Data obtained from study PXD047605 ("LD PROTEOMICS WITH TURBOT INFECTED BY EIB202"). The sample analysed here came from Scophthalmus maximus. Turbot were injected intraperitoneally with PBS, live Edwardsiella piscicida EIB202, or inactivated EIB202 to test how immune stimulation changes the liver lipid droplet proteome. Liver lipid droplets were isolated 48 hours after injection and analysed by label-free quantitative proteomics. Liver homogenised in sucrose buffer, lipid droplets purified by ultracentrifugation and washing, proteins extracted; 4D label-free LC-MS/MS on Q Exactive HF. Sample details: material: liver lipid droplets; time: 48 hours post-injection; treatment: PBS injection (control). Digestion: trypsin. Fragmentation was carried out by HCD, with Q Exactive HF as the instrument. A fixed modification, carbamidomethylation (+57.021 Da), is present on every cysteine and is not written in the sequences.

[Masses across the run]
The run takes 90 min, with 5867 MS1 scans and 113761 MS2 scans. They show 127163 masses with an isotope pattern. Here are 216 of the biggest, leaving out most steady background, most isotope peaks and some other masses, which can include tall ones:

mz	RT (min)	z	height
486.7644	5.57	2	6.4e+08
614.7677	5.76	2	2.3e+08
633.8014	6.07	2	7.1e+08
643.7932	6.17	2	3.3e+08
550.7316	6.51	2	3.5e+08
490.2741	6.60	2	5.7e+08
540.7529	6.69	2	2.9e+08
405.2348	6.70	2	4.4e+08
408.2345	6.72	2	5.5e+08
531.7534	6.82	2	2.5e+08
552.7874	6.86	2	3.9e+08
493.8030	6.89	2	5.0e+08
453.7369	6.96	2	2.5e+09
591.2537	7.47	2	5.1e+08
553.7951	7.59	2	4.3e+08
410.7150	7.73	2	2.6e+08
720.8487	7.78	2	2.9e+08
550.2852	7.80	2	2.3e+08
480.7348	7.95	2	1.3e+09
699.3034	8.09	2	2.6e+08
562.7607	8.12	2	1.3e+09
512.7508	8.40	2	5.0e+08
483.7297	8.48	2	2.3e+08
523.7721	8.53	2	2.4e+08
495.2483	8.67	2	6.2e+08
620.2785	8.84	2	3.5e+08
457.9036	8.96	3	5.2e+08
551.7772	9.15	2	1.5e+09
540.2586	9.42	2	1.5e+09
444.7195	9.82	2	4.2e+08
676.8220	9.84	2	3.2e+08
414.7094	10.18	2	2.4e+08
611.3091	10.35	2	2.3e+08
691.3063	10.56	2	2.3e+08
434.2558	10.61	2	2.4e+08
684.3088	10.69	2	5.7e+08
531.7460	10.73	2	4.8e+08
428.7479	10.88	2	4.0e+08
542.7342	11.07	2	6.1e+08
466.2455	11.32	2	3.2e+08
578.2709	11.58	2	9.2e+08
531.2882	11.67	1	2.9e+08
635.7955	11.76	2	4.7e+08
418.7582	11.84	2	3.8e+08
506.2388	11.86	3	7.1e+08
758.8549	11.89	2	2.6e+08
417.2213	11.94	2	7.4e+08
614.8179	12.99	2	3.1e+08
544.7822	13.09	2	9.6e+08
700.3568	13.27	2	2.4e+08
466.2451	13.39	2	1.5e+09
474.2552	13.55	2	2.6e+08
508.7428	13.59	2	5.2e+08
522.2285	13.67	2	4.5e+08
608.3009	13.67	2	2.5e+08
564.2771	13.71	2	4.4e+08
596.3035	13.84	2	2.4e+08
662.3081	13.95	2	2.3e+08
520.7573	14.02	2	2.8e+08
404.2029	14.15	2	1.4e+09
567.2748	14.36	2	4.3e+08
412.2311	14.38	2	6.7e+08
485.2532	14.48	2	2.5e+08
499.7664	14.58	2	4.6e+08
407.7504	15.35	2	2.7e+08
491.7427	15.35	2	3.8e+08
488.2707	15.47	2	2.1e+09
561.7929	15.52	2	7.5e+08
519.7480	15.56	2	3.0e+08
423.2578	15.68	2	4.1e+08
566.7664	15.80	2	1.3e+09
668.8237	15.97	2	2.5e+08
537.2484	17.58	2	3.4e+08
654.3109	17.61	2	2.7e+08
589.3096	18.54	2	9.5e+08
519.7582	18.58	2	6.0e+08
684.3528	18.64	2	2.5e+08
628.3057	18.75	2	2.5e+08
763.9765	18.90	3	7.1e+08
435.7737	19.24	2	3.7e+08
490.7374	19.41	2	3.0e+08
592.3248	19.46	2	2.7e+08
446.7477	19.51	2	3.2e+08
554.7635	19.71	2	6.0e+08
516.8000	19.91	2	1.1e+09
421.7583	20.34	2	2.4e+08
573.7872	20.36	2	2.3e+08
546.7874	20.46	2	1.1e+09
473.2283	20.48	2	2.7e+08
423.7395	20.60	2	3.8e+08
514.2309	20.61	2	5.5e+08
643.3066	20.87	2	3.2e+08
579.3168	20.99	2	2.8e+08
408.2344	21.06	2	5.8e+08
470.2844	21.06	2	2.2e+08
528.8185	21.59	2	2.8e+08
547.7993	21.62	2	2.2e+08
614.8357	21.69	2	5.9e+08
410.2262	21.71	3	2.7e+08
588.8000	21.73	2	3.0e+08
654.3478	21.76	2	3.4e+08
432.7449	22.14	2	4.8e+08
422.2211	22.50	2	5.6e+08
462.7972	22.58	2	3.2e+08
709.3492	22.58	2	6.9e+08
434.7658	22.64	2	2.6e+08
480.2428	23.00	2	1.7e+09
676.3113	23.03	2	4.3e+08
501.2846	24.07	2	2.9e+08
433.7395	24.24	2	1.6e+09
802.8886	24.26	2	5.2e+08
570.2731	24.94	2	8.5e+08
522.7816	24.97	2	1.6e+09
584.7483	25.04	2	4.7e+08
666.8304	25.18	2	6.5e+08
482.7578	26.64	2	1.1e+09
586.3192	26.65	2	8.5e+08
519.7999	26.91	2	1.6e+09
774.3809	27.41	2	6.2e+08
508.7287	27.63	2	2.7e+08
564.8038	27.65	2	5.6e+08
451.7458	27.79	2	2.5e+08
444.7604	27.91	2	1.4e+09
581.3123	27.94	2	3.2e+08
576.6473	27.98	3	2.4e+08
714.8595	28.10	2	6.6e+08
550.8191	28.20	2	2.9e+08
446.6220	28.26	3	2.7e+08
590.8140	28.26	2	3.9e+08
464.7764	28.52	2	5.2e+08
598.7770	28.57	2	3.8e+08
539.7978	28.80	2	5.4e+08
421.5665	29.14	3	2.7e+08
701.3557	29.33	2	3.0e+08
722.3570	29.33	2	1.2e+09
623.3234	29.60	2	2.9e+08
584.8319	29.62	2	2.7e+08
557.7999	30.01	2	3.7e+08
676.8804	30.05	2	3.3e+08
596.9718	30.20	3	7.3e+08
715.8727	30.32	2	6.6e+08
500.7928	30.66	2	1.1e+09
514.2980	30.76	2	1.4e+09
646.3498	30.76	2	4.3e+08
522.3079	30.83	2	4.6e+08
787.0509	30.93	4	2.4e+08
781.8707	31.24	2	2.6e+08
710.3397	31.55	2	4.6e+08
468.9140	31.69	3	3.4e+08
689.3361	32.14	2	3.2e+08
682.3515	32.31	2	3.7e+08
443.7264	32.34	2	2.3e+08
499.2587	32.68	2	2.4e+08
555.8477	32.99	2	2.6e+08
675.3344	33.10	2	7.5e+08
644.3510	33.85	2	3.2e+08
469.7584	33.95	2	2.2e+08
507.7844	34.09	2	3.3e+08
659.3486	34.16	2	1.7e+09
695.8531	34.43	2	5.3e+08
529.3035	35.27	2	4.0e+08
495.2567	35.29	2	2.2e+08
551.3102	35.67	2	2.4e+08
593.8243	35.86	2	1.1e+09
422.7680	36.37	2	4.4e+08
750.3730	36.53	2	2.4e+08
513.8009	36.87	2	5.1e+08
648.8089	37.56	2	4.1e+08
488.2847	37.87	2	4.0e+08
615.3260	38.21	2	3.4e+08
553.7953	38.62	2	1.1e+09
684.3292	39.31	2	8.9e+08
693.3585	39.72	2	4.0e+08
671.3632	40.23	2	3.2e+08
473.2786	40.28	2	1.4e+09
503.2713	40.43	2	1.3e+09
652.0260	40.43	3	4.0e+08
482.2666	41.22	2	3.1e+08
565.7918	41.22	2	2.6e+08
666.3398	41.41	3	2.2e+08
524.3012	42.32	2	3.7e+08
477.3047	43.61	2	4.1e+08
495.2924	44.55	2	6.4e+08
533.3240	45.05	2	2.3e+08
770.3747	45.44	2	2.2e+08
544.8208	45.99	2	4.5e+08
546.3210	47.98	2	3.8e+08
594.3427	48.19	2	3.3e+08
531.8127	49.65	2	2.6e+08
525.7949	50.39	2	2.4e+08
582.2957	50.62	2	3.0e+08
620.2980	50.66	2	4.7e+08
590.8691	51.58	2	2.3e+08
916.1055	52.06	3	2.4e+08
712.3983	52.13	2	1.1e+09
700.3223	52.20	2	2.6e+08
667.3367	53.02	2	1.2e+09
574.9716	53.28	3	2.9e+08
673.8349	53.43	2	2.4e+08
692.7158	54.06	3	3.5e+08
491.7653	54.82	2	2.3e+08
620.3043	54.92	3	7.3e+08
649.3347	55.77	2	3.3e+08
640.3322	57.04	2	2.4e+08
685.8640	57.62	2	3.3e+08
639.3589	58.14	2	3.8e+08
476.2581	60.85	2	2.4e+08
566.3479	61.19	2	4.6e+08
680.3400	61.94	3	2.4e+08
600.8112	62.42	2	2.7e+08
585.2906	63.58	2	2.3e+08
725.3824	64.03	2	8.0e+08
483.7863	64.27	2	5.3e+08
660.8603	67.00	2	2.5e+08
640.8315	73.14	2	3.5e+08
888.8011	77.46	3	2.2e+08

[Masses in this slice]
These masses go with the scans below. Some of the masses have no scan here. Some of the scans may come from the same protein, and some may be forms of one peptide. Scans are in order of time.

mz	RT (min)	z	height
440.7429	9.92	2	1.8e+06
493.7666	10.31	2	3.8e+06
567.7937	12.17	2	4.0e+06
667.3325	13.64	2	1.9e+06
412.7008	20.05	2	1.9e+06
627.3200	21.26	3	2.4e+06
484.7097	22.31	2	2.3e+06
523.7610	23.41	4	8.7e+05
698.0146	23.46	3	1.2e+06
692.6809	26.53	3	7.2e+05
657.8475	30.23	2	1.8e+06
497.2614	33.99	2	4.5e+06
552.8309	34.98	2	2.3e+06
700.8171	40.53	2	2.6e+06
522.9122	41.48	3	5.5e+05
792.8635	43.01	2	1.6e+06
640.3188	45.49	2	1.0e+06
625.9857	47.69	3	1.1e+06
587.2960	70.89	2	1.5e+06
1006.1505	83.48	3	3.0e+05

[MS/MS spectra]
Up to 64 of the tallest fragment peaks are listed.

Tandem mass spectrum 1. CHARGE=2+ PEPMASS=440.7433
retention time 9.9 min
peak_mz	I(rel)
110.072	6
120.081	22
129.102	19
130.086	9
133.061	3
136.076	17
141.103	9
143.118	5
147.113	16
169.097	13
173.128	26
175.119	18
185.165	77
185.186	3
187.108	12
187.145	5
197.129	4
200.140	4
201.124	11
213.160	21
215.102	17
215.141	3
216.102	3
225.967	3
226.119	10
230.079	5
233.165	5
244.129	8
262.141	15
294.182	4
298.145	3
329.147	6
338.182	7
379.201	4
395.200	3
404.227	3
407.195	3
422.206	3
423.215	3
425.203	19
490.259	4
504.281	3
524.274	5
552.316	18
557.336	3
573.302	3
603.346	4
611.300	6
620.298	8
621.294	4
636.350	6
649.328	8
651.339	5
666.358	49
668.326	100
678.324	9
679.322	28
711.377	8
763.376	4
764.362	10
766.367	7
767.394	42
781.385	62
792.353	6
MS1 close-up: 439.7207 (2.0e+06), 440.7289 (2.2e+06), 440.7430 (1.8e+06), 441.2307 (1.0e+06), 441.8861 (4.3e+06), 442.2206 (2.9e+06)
Top hit: IVGSVYDK - 99%
Source protein: CMP-N-acetylneuraminate-beta-1,4-galactoside alpha-2,3-sialyltransferase (st3gal3b, A0A2U9BKM6)
Peak assignments: y1 = 147.113; y2 = 262.141; y3 = 425.203; y4 = 524.274; y5 = 611.300; y6 = 668.326; y7 = 767.394; b2 = 213.160; y1-18 = 129.102; y1-17 = 130.086; y2-18 = 244.129; y3-18 = 407.195; a2 = 185.165; internal SV-18 = 169.097; internal SV = 187.108; imm(Y) = 136.076

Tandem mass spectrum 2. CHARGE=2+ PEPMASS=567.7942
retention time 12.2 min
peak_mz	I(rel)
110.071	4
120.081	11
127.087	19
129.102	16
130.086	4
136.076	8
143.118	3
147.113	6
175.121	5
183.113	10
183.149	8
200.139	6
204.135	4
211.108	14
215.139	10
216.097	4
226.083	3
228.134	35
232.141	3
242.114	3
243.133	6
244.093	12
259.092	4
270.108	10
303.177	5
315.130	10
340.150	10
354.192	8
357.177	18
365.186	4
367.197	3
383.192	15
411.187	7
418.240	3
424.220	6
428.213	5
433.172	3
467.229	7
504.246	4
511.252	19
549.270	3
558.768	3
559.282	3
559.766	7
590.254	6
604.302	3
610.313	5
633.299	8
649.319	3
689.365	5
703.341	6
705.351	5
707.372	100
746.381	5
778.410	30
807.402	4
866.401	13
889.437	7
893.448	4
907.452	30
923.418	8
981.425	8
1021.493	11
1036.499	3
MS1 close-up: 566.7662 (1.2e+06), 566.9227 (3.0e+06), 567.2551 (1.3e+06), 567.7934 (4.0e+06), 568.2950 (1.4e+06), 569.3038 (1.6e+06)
Top hit: LNEAPVSGYGK - 99%
Source protein: CMP-N-acetylneuraminate-beta-1,4-galactoside alpha-2,3-sialyltransferase (st3gal3b, A0A2U9BKM6)
Peak assignments: y1 = 147.113; y2 = 204.135; y3 = 367.197; y4 = 424.220; y5 = 511.252; y7 = 707.372; y7^2 = 354.192; y8 = 778.410; y9 = 907.452; y10 = 1021.493; b2 = 228.134; b3 = 357.177; b4 = 428.213; y1-18 = 129.102; y1-17 = 130.086; y7-18 = 689.365; y9-18 = 889.437; b2-17 = 211.108; b3-17 = 340.150; b4-17 = 411.187; a2 = 200.139; p-17^2 = 559.282; internal NEA = 315.130; imm(Y) = 136.076
Looks chimeric with: QDFINESQR (2+), giving y1 = 175.121; b2 = 244.093; y2 = 303.177; b4 = 504.246; y5 = 633.299; y6 = 746.381; y7 = 893.448

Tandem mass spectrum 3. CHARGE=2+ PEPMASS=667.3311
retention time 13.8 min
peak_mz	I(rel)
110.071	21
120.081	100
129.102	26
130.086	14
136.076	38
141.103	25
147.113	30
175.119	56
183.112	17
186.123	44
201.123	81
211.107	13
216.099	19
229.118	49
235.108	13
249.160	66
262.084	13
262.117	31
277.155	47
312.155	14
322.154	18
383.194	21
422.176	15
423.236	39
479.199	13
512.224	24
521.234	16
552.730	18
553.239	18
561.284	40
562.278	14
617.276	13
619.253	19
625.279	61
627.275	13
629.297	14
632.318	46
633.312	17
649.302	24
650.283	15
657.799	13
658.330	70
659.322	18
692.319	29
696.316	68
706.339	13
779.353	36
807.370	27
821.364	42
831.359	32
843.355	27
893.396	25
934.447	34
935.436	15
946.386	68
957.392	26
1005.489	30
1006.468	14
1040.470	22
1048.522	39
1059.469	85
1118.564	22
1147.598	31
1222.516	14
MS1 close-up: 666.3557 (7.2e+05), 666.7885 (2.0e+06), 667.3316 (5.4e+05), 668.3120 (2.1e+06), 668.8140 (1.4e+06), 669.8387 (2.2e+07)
Top hit: QSLALESDGAGGTK - 90%
Source protein: Phosphatidylcholine transfer protein (PCTP, A0A8D3AN13)
Peak assignments: y1 = 147.113; y8 = 692.319; y9 = 821.364; y10 = 934.447; y11 = 1005.489; y12 = 1118.564; b2 = 216.099; y1-18 = 129.102; y1-17 = 130.086; b3-17 = 312.155; b4-17 = 383.194; p-18^2 = 658.330

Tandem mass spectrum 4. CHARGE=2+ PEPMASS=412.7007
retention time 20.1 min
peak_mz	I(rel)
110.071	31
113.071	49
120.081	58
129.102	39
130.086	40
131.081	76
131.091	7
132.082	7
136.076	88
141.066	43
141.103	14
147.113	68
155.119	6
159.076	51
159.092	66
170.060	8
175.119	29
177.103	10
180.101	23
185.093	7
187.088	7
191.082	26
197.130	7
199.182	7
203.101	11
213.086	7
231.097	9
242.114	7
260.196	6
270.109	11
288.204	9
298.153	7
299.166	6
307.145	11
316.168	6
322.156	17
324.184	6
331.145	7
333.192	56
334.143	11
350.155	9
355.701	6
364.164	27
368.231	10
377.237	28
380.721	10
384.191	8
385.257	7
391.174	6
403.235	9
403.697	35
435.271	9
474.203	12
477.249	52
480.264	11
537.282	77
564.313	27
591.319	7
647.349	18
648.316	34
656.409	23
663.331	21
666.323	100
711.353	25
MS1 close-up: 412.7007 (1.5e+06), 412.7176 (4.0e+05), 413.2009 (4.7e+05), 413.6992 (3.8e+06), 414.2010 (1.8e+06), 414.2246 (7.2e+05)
Top hit: GTEGFWK - 95%
Source protein: CMP-N-acetylneuraminate-beta-1,4-galactoside alpha-2,3-sialyltransferase (st3gal3b, A0A2U9BKM6)
Peak assignments: y1 = 147.113; y2 = 333.192; y3 = 480.264; y4 = 537.282; y5 = 666.323; y6^2 = 384.191; b2 = 159.076; y1-18 = 129.102; y1-17 = 130.086; y2-17 = 316.168; y5-18 = 648.316; b2-18 = 141.066; b3-18 = 270.109; b5-18 = 474.203; a2 = 131.081; p-18^2 = 403.697; internal TE-28 = 203.101; internal TE-18 = 213.086; internal TE = 231.097; internal GFW = 391.174; imm(F) = 120.081; imm(W) = 159.092; y1-17 M+1 = 131.091

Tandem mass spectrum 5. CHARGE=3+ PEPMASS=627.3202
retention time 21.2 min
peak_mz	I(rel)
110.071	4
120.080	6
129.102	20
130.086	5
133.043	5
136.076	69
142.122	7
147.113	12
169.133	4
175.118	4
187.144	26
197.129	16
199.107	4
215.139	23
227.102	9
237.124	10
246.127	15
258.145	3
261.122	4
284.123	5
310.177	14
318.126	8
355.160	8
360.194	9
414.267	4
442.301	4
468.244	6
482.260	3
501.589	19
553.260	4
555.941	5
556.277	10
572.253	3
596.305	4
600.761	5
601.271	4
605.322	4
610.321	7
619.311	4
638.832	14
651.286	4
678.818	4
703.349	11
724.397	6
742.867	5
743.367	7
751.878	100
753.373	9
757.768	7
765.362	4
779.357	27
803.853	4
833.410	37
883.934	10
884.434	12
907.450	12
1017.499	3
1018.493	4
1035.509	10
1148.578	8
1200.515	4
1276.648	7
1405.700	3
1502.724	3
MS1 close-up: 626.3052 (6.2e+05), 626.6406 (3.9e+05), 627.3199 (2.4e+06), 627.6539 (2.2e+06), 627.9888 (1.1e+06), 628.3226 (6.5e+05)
Top hit: ITYPEGAIQKPENYEK - 99%
Source protein: CMP-N-acetylneuraminate-beta-1,4-galactoside alpha-2,3-sialyltransferase (st3gal3b, A0A2U9BKM6)
Peak assignments: y1 = 147.113; y4 = 553.260; y6 = 779.357; y7 = 907.450; y8 = 1035.509; y9 = 1148.578; y10^2 = 610.321; y11 = 1276.648; y11^2 = 638.832; y12 = 1405.700; y12^2 = 703.349; y13^2 = 751.878; y13^3 = 501.589; y14^2 = 833.410; y14^3 = 555.941; y15^2 = 883.934; b2 = 215.139; y1-18 = 129.102; y1-17 = 130.086; y2-18 = 258.145; y8-18 = 1017.499; y8-17 = 1018.493; y13-18^2 = 742.867; y13-17^2 = 743.367; b2-18 = 197.129; b3-18 = 360.194; a2 = 187.144; internal PE-28 = 199.107; internal PE = 227.102; internal YP = 261.122; internal PEG = 284.123; internal PEGA = 355.160; internal PEGAI = 468.244; internal PEGAIQ = 596.305; imm(Y) = 136.076; y14^3 M+1 = 556.277; y15^2 M+1 = 884.434

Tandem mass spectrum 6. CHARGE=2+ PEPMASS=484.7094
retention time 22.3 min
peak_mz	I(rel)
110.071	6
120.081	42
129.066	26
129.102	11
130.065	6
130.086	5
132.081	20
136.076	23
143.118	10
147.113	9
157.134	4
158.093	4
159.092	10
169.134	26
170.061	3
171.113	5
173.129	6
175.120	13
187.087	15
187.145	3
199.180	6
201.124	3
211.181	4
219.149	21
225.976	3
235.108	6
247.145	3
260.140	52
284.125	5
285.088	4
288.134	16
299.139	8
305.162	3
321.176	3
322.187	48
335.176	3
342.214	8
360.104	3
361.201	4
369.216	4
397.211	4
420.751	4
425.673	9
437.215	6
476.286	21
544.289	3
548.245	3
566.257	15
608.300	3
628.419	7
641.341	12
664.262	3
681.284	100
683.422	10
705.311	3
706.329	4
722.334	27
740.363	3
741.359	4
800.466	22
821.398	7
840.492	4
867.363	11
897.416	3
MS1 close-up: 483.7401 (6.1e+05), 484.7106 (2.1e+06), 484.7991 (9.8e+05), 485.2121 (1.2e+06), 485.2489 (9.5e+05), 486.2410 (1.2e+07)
Top hit: TWDEDFR - 99%
Source protein: exodeoxyribonuclease III (apex1, A0A8D3D9H5)
Peak assignments: y1 = 175.120; y2 = 322.187; y3 = 437.215; y4 = 566.257; y5 = 681.284; y6 = 867.363; b2 = 288.134; y1-17 = 158.093; y2-17 = 305.162; y4-18 = 548.245; y5-17 = 664.262; y6-17^2 = 425.673; a2 = 260.140; internal DED = 360.104; imm(F) = 120.081; imm(W) = 159.092

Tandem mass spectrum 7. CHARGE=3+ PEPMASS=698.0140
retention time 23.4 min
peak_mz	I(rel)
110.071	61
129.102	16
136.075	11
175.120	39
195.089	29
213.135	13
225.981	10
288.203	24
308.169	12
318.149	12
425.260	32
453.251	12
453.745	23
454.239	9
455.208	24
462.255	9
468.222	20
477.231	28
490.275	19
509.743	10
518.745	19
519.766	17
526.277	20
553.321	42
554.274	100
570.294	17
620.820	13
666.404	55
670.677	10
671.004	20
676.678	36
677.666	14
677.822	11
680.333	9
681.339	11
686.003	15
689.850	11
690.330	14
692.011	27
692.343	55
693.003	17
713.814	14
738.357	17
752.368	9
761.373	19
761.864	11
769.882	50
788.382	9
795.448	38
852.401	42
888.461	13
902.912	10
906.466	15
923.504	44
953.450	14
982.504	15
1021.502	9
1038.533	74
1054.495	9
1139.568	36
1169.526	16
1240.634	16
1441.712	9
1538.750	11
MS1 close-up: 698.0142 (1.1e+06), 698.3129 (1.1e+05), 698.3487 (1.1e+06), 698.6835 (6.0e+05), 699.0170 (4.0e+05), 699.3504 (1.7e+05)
Top hit: HGLM(ox)VPSNTTDQELQHIR - 99%
Source protein: Eukaryotic translation initiation factor 6 (EIF6, A0A6A4SKR6)
Peak assignments: y1 = 175.120; y2 = 288.203; y3 = 425.260; y3^2 = 213.135; y4 = 553.321; y5 = 666.404; y6 = 795.448; y7 = 923.504; y7^2 = 462.255; y8 = 1038.533; y8^2 = 519.766; y9 = 1139.568; y9^2 = 570.294; y10 = 1240.634; y10^2 = 620.820; y12 = 1441.712; y13 = 1538.750; y13^2 = 769.882; b2 = 195.089; b3 = 308.169; b4 = 455.208; b5 = 554.274; b7 = 738.357; b8 = 852.401; b9 = 953.450; b9^2 = 477.231; b10 = 1054.495; b11 = 1169.526; b13^2 = 713.814; b16^2 = 902.912; y7-17 = 906.466; y7-18^2 = 453.251; y7-17^2 = 453.745; y8-17 = 1021.502; y13-17^2 = 761.373; b5-64 = 490.275; b9-18^2 = 468.222; b10-18^2 = 518.745; a5 = 526.277; p-64^3 = 676.678; p-18^3 = 692.011; p-17^3 = 692.343; internal GLM(ox) = 318.149; imm(H) = 110.071

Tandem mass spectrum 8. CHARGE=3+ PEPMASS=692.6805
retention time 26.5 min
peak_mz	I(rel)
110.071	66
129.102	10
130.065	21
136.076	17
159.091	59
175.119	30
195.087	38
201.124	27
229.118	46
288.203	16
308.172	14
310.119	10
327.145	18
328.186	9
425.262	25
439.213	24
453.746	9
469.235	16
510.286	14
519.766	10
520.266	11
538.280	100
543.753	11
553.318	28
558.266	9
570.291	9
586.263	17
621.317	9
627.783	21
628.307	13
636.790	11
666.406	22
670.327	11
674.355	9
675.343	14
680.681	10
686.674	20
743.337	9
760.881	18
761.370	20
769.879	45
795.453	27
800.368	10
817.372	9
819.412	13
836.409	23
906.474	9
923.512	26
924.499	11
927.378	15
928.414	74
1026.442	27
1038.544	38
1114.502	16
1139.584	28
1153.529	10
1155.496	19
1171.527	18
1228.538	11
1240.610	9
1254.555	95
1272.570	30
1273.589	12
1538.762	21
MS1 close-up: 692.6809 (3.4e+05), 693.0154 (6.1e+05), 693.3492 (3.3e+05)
Relative to scan 7, the neutral mass is about 16.00 Da lighter. Shared peaks include scan 7's y7, y8, y8^2, y9, y9^2, y10, y13 and y13^2. Moved by the same mass, divided by the ion's charge: that scan's b4 to 439.213, b5 to 538.280, b8 to 836.409, b9^2 to 469.235, b11 to 1153.529.
Top hit: HGLMVPSNTTDQELQHIR - 99%
Source protein: Eukaryotic translation initiation factor 6 (EIF6, A0A6A4SKR6)
Peak assignments: y1 = 175.119; y2 = 288.203; y3 = 425.262; y4 = 553.318; y5 = 666.406; y6 = 795.453; y7 = 923.512; y8 = 1038.544; y8^2 = 519.766; y9 = 1139.584; y9^2 = 570.291; y10 = 1240.610; y13 = 1538.762; y13^2 = 769.879; y14^2 = 819.412; b2 = 195.087; b3 = 308.172; b4 = 439.213; b5 = 538.280; b8 = 836.409; b9^2 = 469.235; b11 = 1153.529; y7-17 = 906.474; y7-17^2 = 453.746; y13-18^2 = 760.881; y13-17^2 = 761.370; b5-18 = 520.266; b15-18^2 = 817.372; a5 = 510.286; p-18^3 = 686.674; imm(H) = 110.071

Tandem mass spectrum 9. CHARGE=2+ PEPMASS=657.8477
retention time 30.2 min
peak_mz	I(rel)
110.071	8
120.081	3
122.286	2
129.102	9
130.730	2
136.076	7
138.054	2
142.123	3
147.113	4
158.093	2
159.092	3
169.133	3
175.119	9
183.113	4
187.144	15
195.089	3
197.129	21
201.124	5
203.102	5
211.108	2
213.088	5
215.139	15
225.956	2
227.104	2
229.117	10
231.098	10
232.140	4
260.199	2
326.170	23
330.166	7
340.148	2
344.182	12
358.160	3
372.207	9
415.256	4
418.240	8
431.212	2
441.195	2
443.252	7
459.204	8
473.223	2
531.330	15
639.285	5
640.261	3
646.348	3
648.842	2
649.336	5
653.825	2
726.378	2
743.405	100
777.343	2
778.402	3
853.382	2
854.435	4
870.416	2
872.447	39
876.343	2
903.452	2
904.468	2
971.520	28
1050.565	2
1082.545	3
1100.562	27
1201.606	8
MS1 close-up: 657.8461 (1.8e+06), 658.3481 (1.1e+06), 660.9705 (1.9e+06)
Top hit: ITEVEPDISVGR - 99%
Source protein: CMP-N-acetylneuraminate-beta-1,4-galactoside alpha-2,3-sialyltransferase (st3gal3b, A0A2U9BKM6)
Peak assignments: y1 = 175.119; y2 = 232.140; y4 = 418.240; y5 = 531.330; y6 = 646.348; y7 = 743.405; y7^2 = 372.207; y8 = 872.447; y9 = 971.520; y10 = 1100.562; y11 = 1201.606; b2 = 215.139; b3 = 344.182; b4 = 443.252; y1-17 = 158.093; y7-17 = 726.378; y8-18 = 854.435; y10-18 = 1082.545; b2-18 = 197.129; b3-18 = 326.170; a2 = 187.144; a4 = 415.256; p-18^2 = 648.842; p-17^2 = 649.336; internal IS-18 = 183.113; internal IS = 201.124; internal TE-28 = 203.102; internal EV-18 = 211.108; internal PD = 213.088; internal EP = 227.104; internal EV = 229.117; internal TE = 231.098; internal TEV = 330.166; internal EVE-18 = 340.148; internal EVE = 358.160; internal VEPD = 441.195

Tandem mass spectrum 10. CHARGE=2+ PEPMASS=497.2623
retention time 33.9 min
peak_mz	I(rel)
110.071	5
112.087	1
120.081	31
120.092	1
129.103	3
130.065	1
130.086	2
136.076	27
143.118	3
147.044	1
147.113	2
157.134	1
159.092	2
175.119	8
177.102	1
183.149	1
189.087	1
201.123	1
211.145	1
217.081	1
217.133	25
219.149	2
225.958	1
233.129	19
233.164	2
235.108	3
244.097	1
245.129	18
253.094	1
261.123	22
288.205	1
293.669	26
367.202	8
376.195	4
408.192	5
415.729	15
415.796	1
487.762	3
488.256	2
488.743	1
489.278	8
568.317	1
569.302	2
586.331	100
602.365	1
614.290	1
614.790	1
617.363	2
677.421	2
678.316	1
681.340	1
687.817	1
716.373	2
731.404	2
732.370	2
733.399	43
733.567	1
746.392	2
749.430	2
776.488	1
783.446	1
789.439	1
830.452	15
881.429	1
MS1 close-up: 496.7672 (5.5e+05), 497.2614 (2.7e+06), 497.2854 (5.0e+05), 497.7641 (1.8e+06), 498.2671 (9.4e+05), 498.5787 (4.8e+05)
Top hit: YPFPLSNR - 99%
Source protein: Phosphatidylcholine transfer protein (PCTP, A0A8D3AN13)
Peak assignments: y1 = 175.119; y3 = 376.195; y4 = 489.278; y5 = 586.331; y5^2 = 293.669; y6 = 733.399; y6^2 = 367.202; y7 = 830.452; y7^2 = 415.729; b2 = 261.123; b3 = 408.192; y5-18 = 568.317; y5-17 = 569.302; y6-17 = 716.373; a2 = 233.129; p-18^2 = 488.256; p-17^2 = 488.743; internal PL-28 = 183.149; internal LS = 201.123; internal PL = 211.145; internal PF-28 = 217.133; internal PF = 245.129; imm(R-17) = 112.087; imm(F) = 120.081; imm(Y) = 136.076

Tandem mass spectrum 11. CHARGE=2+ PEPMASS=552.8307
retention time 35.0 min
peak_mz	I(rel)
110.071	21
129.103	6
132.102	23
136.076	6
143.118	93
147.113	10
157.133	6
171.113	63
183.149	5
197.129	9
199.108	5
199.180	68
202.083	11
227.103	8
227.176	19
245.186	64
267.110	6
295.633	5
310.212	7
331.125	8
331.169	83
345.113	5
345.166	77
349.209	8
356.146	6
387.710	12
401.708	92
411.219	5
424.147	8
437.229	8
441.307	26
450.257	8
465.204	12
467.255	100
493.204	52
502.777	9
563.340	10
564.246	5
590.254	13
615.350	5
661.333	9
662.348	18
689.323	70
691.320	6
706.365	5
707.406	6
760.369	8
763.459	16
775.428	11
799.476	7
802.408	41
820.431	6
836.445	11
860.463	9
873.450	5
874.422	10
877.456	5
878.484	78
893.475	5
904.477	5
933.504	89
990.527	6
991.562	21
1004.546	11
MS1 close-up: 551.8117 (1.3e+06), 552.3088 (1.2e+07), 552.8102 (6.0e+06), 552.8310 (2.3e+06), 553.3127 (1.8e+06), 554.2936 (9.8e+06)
Top hit: IIDSILTTTK - 99%
Source protein: CMP-N-acetylneuraminate-beta-1,4-galactoside alpha-2,3-sialyltransferase (st3gal3b, A0A2U9BKM6)
Peak assignments: y1 = 147.113; y3 = 349.209; y4 = 450.257; y5 = 563.340; y7 = 763.459; y8 = 878.484; y9 = 991.562; b2 = 227.176; y1-18 = 129.103; b4-18 = 411.219; a2 = 199.180

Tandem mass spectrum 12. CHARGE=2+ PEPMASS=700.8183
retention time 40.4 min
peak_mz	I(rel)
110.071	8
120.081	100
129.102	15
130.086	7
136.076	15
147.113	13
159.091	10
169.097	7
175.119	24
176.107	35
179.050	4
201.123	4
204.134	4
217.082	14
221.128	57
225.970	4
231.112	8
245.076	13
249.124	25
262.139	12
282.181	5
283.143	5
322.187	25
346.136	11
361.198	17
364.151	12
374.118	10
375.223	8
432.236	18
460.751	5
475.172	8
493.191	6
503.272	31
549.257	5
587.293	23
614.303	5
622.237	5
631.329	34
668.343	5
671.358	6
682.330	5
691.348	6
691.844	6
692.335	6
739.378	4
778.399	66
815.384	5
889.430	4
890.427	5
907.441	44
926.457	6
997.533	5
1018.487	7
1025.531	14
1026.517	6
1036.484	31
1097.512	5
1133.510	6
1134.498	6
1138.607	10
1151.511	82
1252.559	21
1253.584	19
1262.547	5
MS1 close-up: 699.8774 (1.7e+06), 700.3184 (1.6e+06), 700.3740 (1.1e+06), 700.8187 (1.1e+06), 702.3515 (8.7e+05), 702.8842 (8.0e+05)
Top hit: FTDEEFQAAWR as its M+1 isotope - 99%
Source protein: Phosphatidylcholine transfer protein (PCTP, A0A8D3AN13)
Peak assignments: y1 = 175.119; y2 = 361.198; y3 = 432.236; y4 = 503.272; y5 = 631.329; y6 = 778.399; y7 = 907.441; y8 = 1036.484; y9 = 1151.511; y10 = 1252.559; b2 = 249.124; b3 = 364.151; b4 = 493.191; b5 = 622.237; y5-17 = 614.303; y7-18 = 889.430; y9-18 = 1133.510; b2-18 = 231.112; b3-18 = 346.136; a2 = 221.128; internal TD = 217.082; internal DE = 245.076; internal DEE = 374.118; imm(F) = 120.081; imm(W) = 159.091; y7-18 M+1 = 890.427

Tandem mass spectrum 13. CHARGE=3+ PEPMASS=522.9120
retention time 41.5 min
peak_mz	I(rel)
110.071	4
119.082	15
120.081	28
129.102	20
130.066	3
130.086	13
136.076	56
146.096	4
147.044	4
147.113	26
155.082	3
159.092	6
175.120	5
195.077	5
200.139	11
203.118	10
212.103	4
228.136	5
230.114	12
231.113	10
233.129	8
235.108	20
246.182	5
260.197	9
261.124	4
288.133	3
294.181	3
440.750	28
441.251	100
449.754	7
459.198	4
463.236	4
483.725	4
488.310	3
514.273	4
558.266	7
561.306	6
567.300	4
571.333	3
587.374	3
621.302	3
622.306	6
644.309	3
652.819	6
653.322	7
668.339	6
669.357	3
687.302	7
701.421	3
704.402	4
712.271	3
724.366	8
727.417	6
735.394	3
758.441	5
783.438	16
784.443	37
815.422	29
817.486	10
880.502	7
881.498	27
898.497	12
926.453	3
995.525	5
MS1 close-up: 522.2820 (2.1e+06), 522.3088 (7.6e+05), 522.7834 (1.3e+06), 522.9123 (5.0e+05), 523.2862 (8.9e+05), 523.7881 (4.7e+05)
Top hit: DFDGHSAIYWEVK - 95%
Source protein: Phosphatidylcholine transfer protein (PCTP, A0A8D3AN13)
Peak assignments: y1 = 147.113; y2 = 246.182; y4 = 561.306; y5 = 724.366; y8 = 995.525; y11^2 = 652.819; y1-18 = 129.102; y1-17 = 130.086; y11-17^2 = 644.309; b7-18 = 712.271; a2 = 235.108; internal IYW = 463.236; imm(H) = 110.071; imm(F) = 120.081; imm(Y) = 136.076; imm(W) = 159.092; y11^2 M+1 = 653.322

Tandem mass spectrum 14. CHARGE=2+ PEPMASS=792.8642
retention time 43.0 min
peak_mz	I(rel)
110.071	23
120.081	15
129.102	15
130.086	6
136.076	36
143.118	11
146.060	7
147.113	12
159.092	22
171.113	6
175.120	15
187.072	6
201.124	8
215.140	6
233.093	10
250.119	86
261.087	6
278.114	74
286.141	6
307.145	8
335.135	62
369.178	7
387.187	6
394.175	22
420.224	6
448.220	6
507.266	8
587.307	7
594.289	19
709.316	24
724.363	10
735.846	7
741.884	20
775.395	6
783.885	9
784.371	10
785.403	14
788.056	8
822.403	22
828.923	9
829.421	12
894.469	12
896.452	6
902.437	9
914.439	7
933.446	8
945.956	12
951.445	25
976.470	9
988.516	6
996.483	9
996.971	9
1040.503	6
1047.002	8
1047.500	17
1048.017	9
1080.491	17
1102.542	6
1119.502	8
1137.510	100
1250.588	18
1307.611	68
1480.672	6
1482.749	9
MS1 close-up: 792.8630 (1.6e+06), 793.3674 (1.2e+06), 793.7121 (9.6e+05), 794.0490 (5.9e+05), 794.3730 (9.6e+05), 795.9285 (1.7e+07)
Top hit: NYGLGEELDSLSCK - 99%
Source protein: CMP-N-acetylneuraminate-beta-1,4-galactoside alpha-2,3-sialyltransferase (st3gal3b, A0A2U9BKM6)
Peak assignments: y1 = 147.113; y2 = 307.145; y3 = 394.175; y4 = 507.266; y5 = 594.289; y6 = 709.316; y7 = 822.403; y8 = 951.445; y9 = 1080.491; y10 = 1137.510; y11 = 1250.588; y12 = 1307.611; y13^2 = 735.846; b2 = 278.114; b3 = 335.135; b4 = 448.220; y1-18 = 129.102; y1-17 = 130.086; y8-18 = 933.446; y10-18 = 1119.502; b2-17 = 261.087; a2 = 250.119; a4 = 420.224; internal GL-28 = 143.118; internal GL = 171.113; internal GE = 187.072; internal SL = 201.124; imm(Y) = 136.076

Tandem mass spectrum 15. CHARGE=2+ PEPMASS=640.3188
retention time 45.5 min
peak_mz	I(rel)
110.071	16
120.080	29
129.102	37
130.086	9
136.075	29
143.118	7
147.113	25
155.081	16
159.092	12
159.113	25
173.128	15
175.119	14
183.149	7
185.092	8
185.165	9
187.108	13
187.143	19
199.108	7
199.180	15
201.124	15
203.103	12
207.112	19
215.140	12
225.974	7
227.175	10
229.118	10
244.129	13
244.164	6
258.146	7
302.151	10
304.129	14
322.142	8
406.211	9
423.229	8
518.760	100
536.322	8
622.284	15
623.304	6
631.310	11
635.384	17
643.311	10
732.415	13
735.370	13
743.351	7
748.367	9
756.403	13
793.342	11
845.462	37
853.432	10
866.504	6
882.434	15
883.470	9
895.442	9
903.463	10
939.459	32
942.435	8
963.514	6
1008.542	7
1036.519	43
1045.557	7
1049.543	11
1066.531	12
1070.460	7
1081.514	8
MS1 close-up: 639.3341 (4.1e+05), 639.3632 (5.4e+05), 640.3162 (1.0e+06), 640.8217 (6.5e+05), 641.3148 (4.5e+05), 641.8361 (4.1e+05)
Top hit: SGVPGFLTDMQK - 99%
Source protein: Phosphatidylcholine transfer protein (PCTP, A0A8D3AN13)
Peak assignments: y1 = 147.113; y3 = 406.211; y5 = 622.284; y6 = 735.370; y7 = 882.434; y8 = 939.459; y9 = 1036.519; y9^2 = 518.760; b3 = 244.129; y1-18 = 129.102; y1-17 = 130.086; y2-17 = 258.146; p-18^2 = 631.310; internal PGF = 302.151; imm(F) = 120.080

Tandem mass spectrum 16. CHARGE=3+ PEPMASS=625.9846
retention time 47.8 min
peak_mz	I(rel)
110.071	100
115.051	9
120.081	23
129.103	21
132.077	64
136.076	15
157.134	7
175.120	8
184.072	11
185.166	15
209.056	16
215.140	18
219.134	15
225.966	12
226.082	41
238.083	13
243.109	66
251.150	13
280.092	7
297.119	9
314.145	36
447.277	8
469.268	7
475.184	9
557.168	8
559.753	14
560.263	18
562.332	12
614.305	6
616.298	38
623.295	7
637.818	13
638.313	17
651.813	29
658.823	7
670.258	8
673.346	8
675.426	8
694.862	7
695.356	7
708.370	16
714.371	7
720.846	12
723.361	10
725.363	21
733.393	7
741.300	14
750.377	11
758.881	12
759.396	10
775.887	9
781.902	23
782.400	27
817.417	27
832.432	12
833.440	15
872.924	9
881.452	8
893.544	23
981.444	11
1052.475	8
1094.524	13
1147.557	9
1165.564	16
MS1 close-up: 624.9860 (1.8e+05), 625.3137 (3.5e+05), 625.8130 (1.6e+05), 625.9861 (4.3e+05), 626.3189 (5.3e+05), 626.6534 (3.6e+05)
Top hit: NQALGSDHCPITLHITV - 90%
Source protein: exodeoxyribonuclease III (apex1, A0A8D3D9H5)
Peak assignments: y2 = 219.134; y8 = 893.544; y8^2 = 447.277; y13^2 = 725.363; y14^2 = 781.902; y15^2 = 817.417; y16^2 = 881.452; b2 = 243.109; b3 = 314.145; b2-17 = 226.082; b3-17 = 297.119; internal PITLH = 562.332; imm(H) = 110.071; y14^2 M+1 = 782.400

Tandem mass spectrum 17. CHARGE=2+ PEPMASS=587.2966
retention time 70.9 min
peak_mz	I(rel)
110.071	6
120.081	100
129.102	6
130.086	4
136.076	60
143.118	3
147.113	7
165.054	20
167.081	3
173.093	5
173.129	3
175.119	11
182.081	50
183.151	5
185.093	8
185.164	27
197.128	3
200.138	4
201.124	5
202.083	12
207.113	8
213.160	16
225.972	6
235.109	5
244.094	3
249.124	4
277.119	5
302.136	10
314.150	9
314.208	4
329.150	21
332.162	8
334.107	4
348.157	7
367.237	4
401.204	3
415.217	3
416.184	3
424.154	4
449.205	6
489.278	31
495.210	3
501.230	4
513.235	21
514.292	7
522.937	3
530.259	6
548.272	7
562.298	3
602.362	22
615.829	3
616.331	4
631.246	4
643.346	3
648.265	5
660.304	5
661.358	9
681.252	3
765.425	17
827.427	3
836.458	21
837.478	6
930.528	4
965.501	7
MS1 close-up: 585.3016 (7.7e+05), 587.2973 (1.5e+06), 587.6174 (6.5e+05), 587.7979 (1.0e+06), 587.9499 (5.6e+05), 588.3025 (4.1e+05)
Top hit: VITAEFPSFY - 99%
Source protein: exodeoxyribonuclease III (apex1, A0A8D3D9H5)
Peak assignments: y1 = 182.081; y2 = 329.150; y3 = 416.184; y4 = 513.235; y5 = 660.304; b2 = 213.160; b3 = 314.208; b5 = 514.292; b6 = 661.358; b4-18 = 367.237; b6-18 = 643.346; b8-18 = 827.427; a2 = 185.164; internal PS-18 = 167.081; internal TA = 173.093; internal PS = 185.093; internal SF-28 = 207.113; internal SF = 235.109; internal EF-28 = 249.124; internal EF = 277.119; internal TAE = 302.136; internal FPS-18 = 314.150; internal FPS = 332.162; internal AEF = 348.157; internal ITAE = 415.217; internal TAEF = 449.205; imm(F) = 120.081; imm(Y) = 136.076

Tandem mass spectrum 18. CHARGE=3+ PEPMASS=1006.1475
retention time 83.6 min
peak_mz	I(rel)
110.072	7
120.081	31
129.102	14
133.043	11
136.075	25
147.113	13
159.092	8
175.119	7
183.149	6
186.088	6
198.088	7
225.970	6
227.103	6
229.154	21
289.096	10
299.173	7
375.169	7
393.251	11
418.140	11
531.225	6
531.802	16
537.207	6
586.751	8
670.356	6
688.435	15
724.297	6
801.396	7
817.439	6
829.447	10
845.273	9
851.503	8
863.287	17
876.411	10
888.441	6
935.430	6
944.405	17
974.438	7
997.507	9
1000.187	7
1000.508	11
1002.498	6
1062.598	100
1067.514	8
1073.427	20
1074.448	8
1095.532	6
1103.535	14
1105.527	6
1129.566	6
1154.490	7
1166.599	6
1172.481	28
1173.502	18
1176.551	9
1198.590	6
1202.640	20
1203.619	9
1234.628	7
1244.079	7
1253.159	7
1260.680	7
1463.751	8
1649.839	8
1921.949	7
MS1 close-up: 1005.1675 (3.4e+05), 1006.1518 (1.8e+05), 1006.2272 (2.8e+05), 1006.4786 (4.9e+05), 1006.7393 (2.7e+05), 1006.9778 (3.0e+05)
Top hit: unknown

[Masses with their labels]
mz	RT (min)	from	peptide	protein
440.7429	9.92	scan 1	IVGSVYDK	st3gal3b
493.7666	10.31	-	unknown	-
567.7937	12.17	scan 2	LNEAPVSGYGK	st3gal3b
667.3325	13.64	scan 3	QSLALESDGAGGTK	PCTP
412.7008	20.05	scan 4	GTEGFWK	st3gal3b
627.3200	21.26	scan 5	ITYPEGAIQKPENYEK	st3gal3b
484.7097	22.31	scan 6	TWDEDFR	apex1
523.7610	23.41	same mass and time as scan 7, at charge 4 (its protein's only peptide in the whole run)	HGLM(ox)VPSNTTDQELQHIR	EIF6 (rests on one peptide)
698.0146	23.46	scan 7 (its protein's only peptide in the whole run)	HGLM(ox)VPSNTTDQELQHIR	EIF6 (rests on one peptide)
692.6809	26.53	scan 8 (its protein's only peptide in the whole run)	HGLMVPSNTTDQELQHIR	EIF6 (rests on one peptide)
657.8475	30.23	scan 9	ITEVEPDISVGR	st3gal3b
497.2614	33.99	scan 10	YPFPLSNR	PCTP
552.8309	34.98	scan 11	IIDSILTTTK	st3gal3b
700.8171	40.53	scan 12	FTDEEFQAAWR as its M+1 isotope	PCTP
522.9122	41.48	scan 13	DFDGHSAIYWEVK	PCTP
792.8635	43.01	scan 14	NYGLGEELDSLSCK	st3gal3b
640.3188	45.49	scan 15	SGVPGFLTDMQK	PCTP
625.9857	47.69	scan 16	NQALGSDHCPITLHITV	apex1
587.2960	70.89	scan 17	VITAEFPSFY	apex1
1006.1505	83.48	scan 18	unknown	-

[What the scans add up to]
- Scans 1, 2, 4, 5, 9, 11 and 14: 7 peptides of CMP-N-acetylneuraminate-beta-1,4-galactoside alpha-2,3-sialyltransferase (st3gal3b, A0A2U9BKM6). These scans cover residues 56-75, 151-174, 203-213, 223-238 and 266-272 of its 391 residues.
- Scans 3, 10, 12, 13 and 15: 5 peptides of Phosphatidylcholine transfer protein (PCTP, A0A8D3AN13). These scans cover residues 5-15, 88-108, 153-166 and 190-201 of its 213 residues.
- Scans 6, 16 and 17: 3 peptides of exodeoxyribonuclease III (apex1, A0A8D3D9H5). These scans cover residues 156-165, 186-192 and 300-316 of its 316 residues.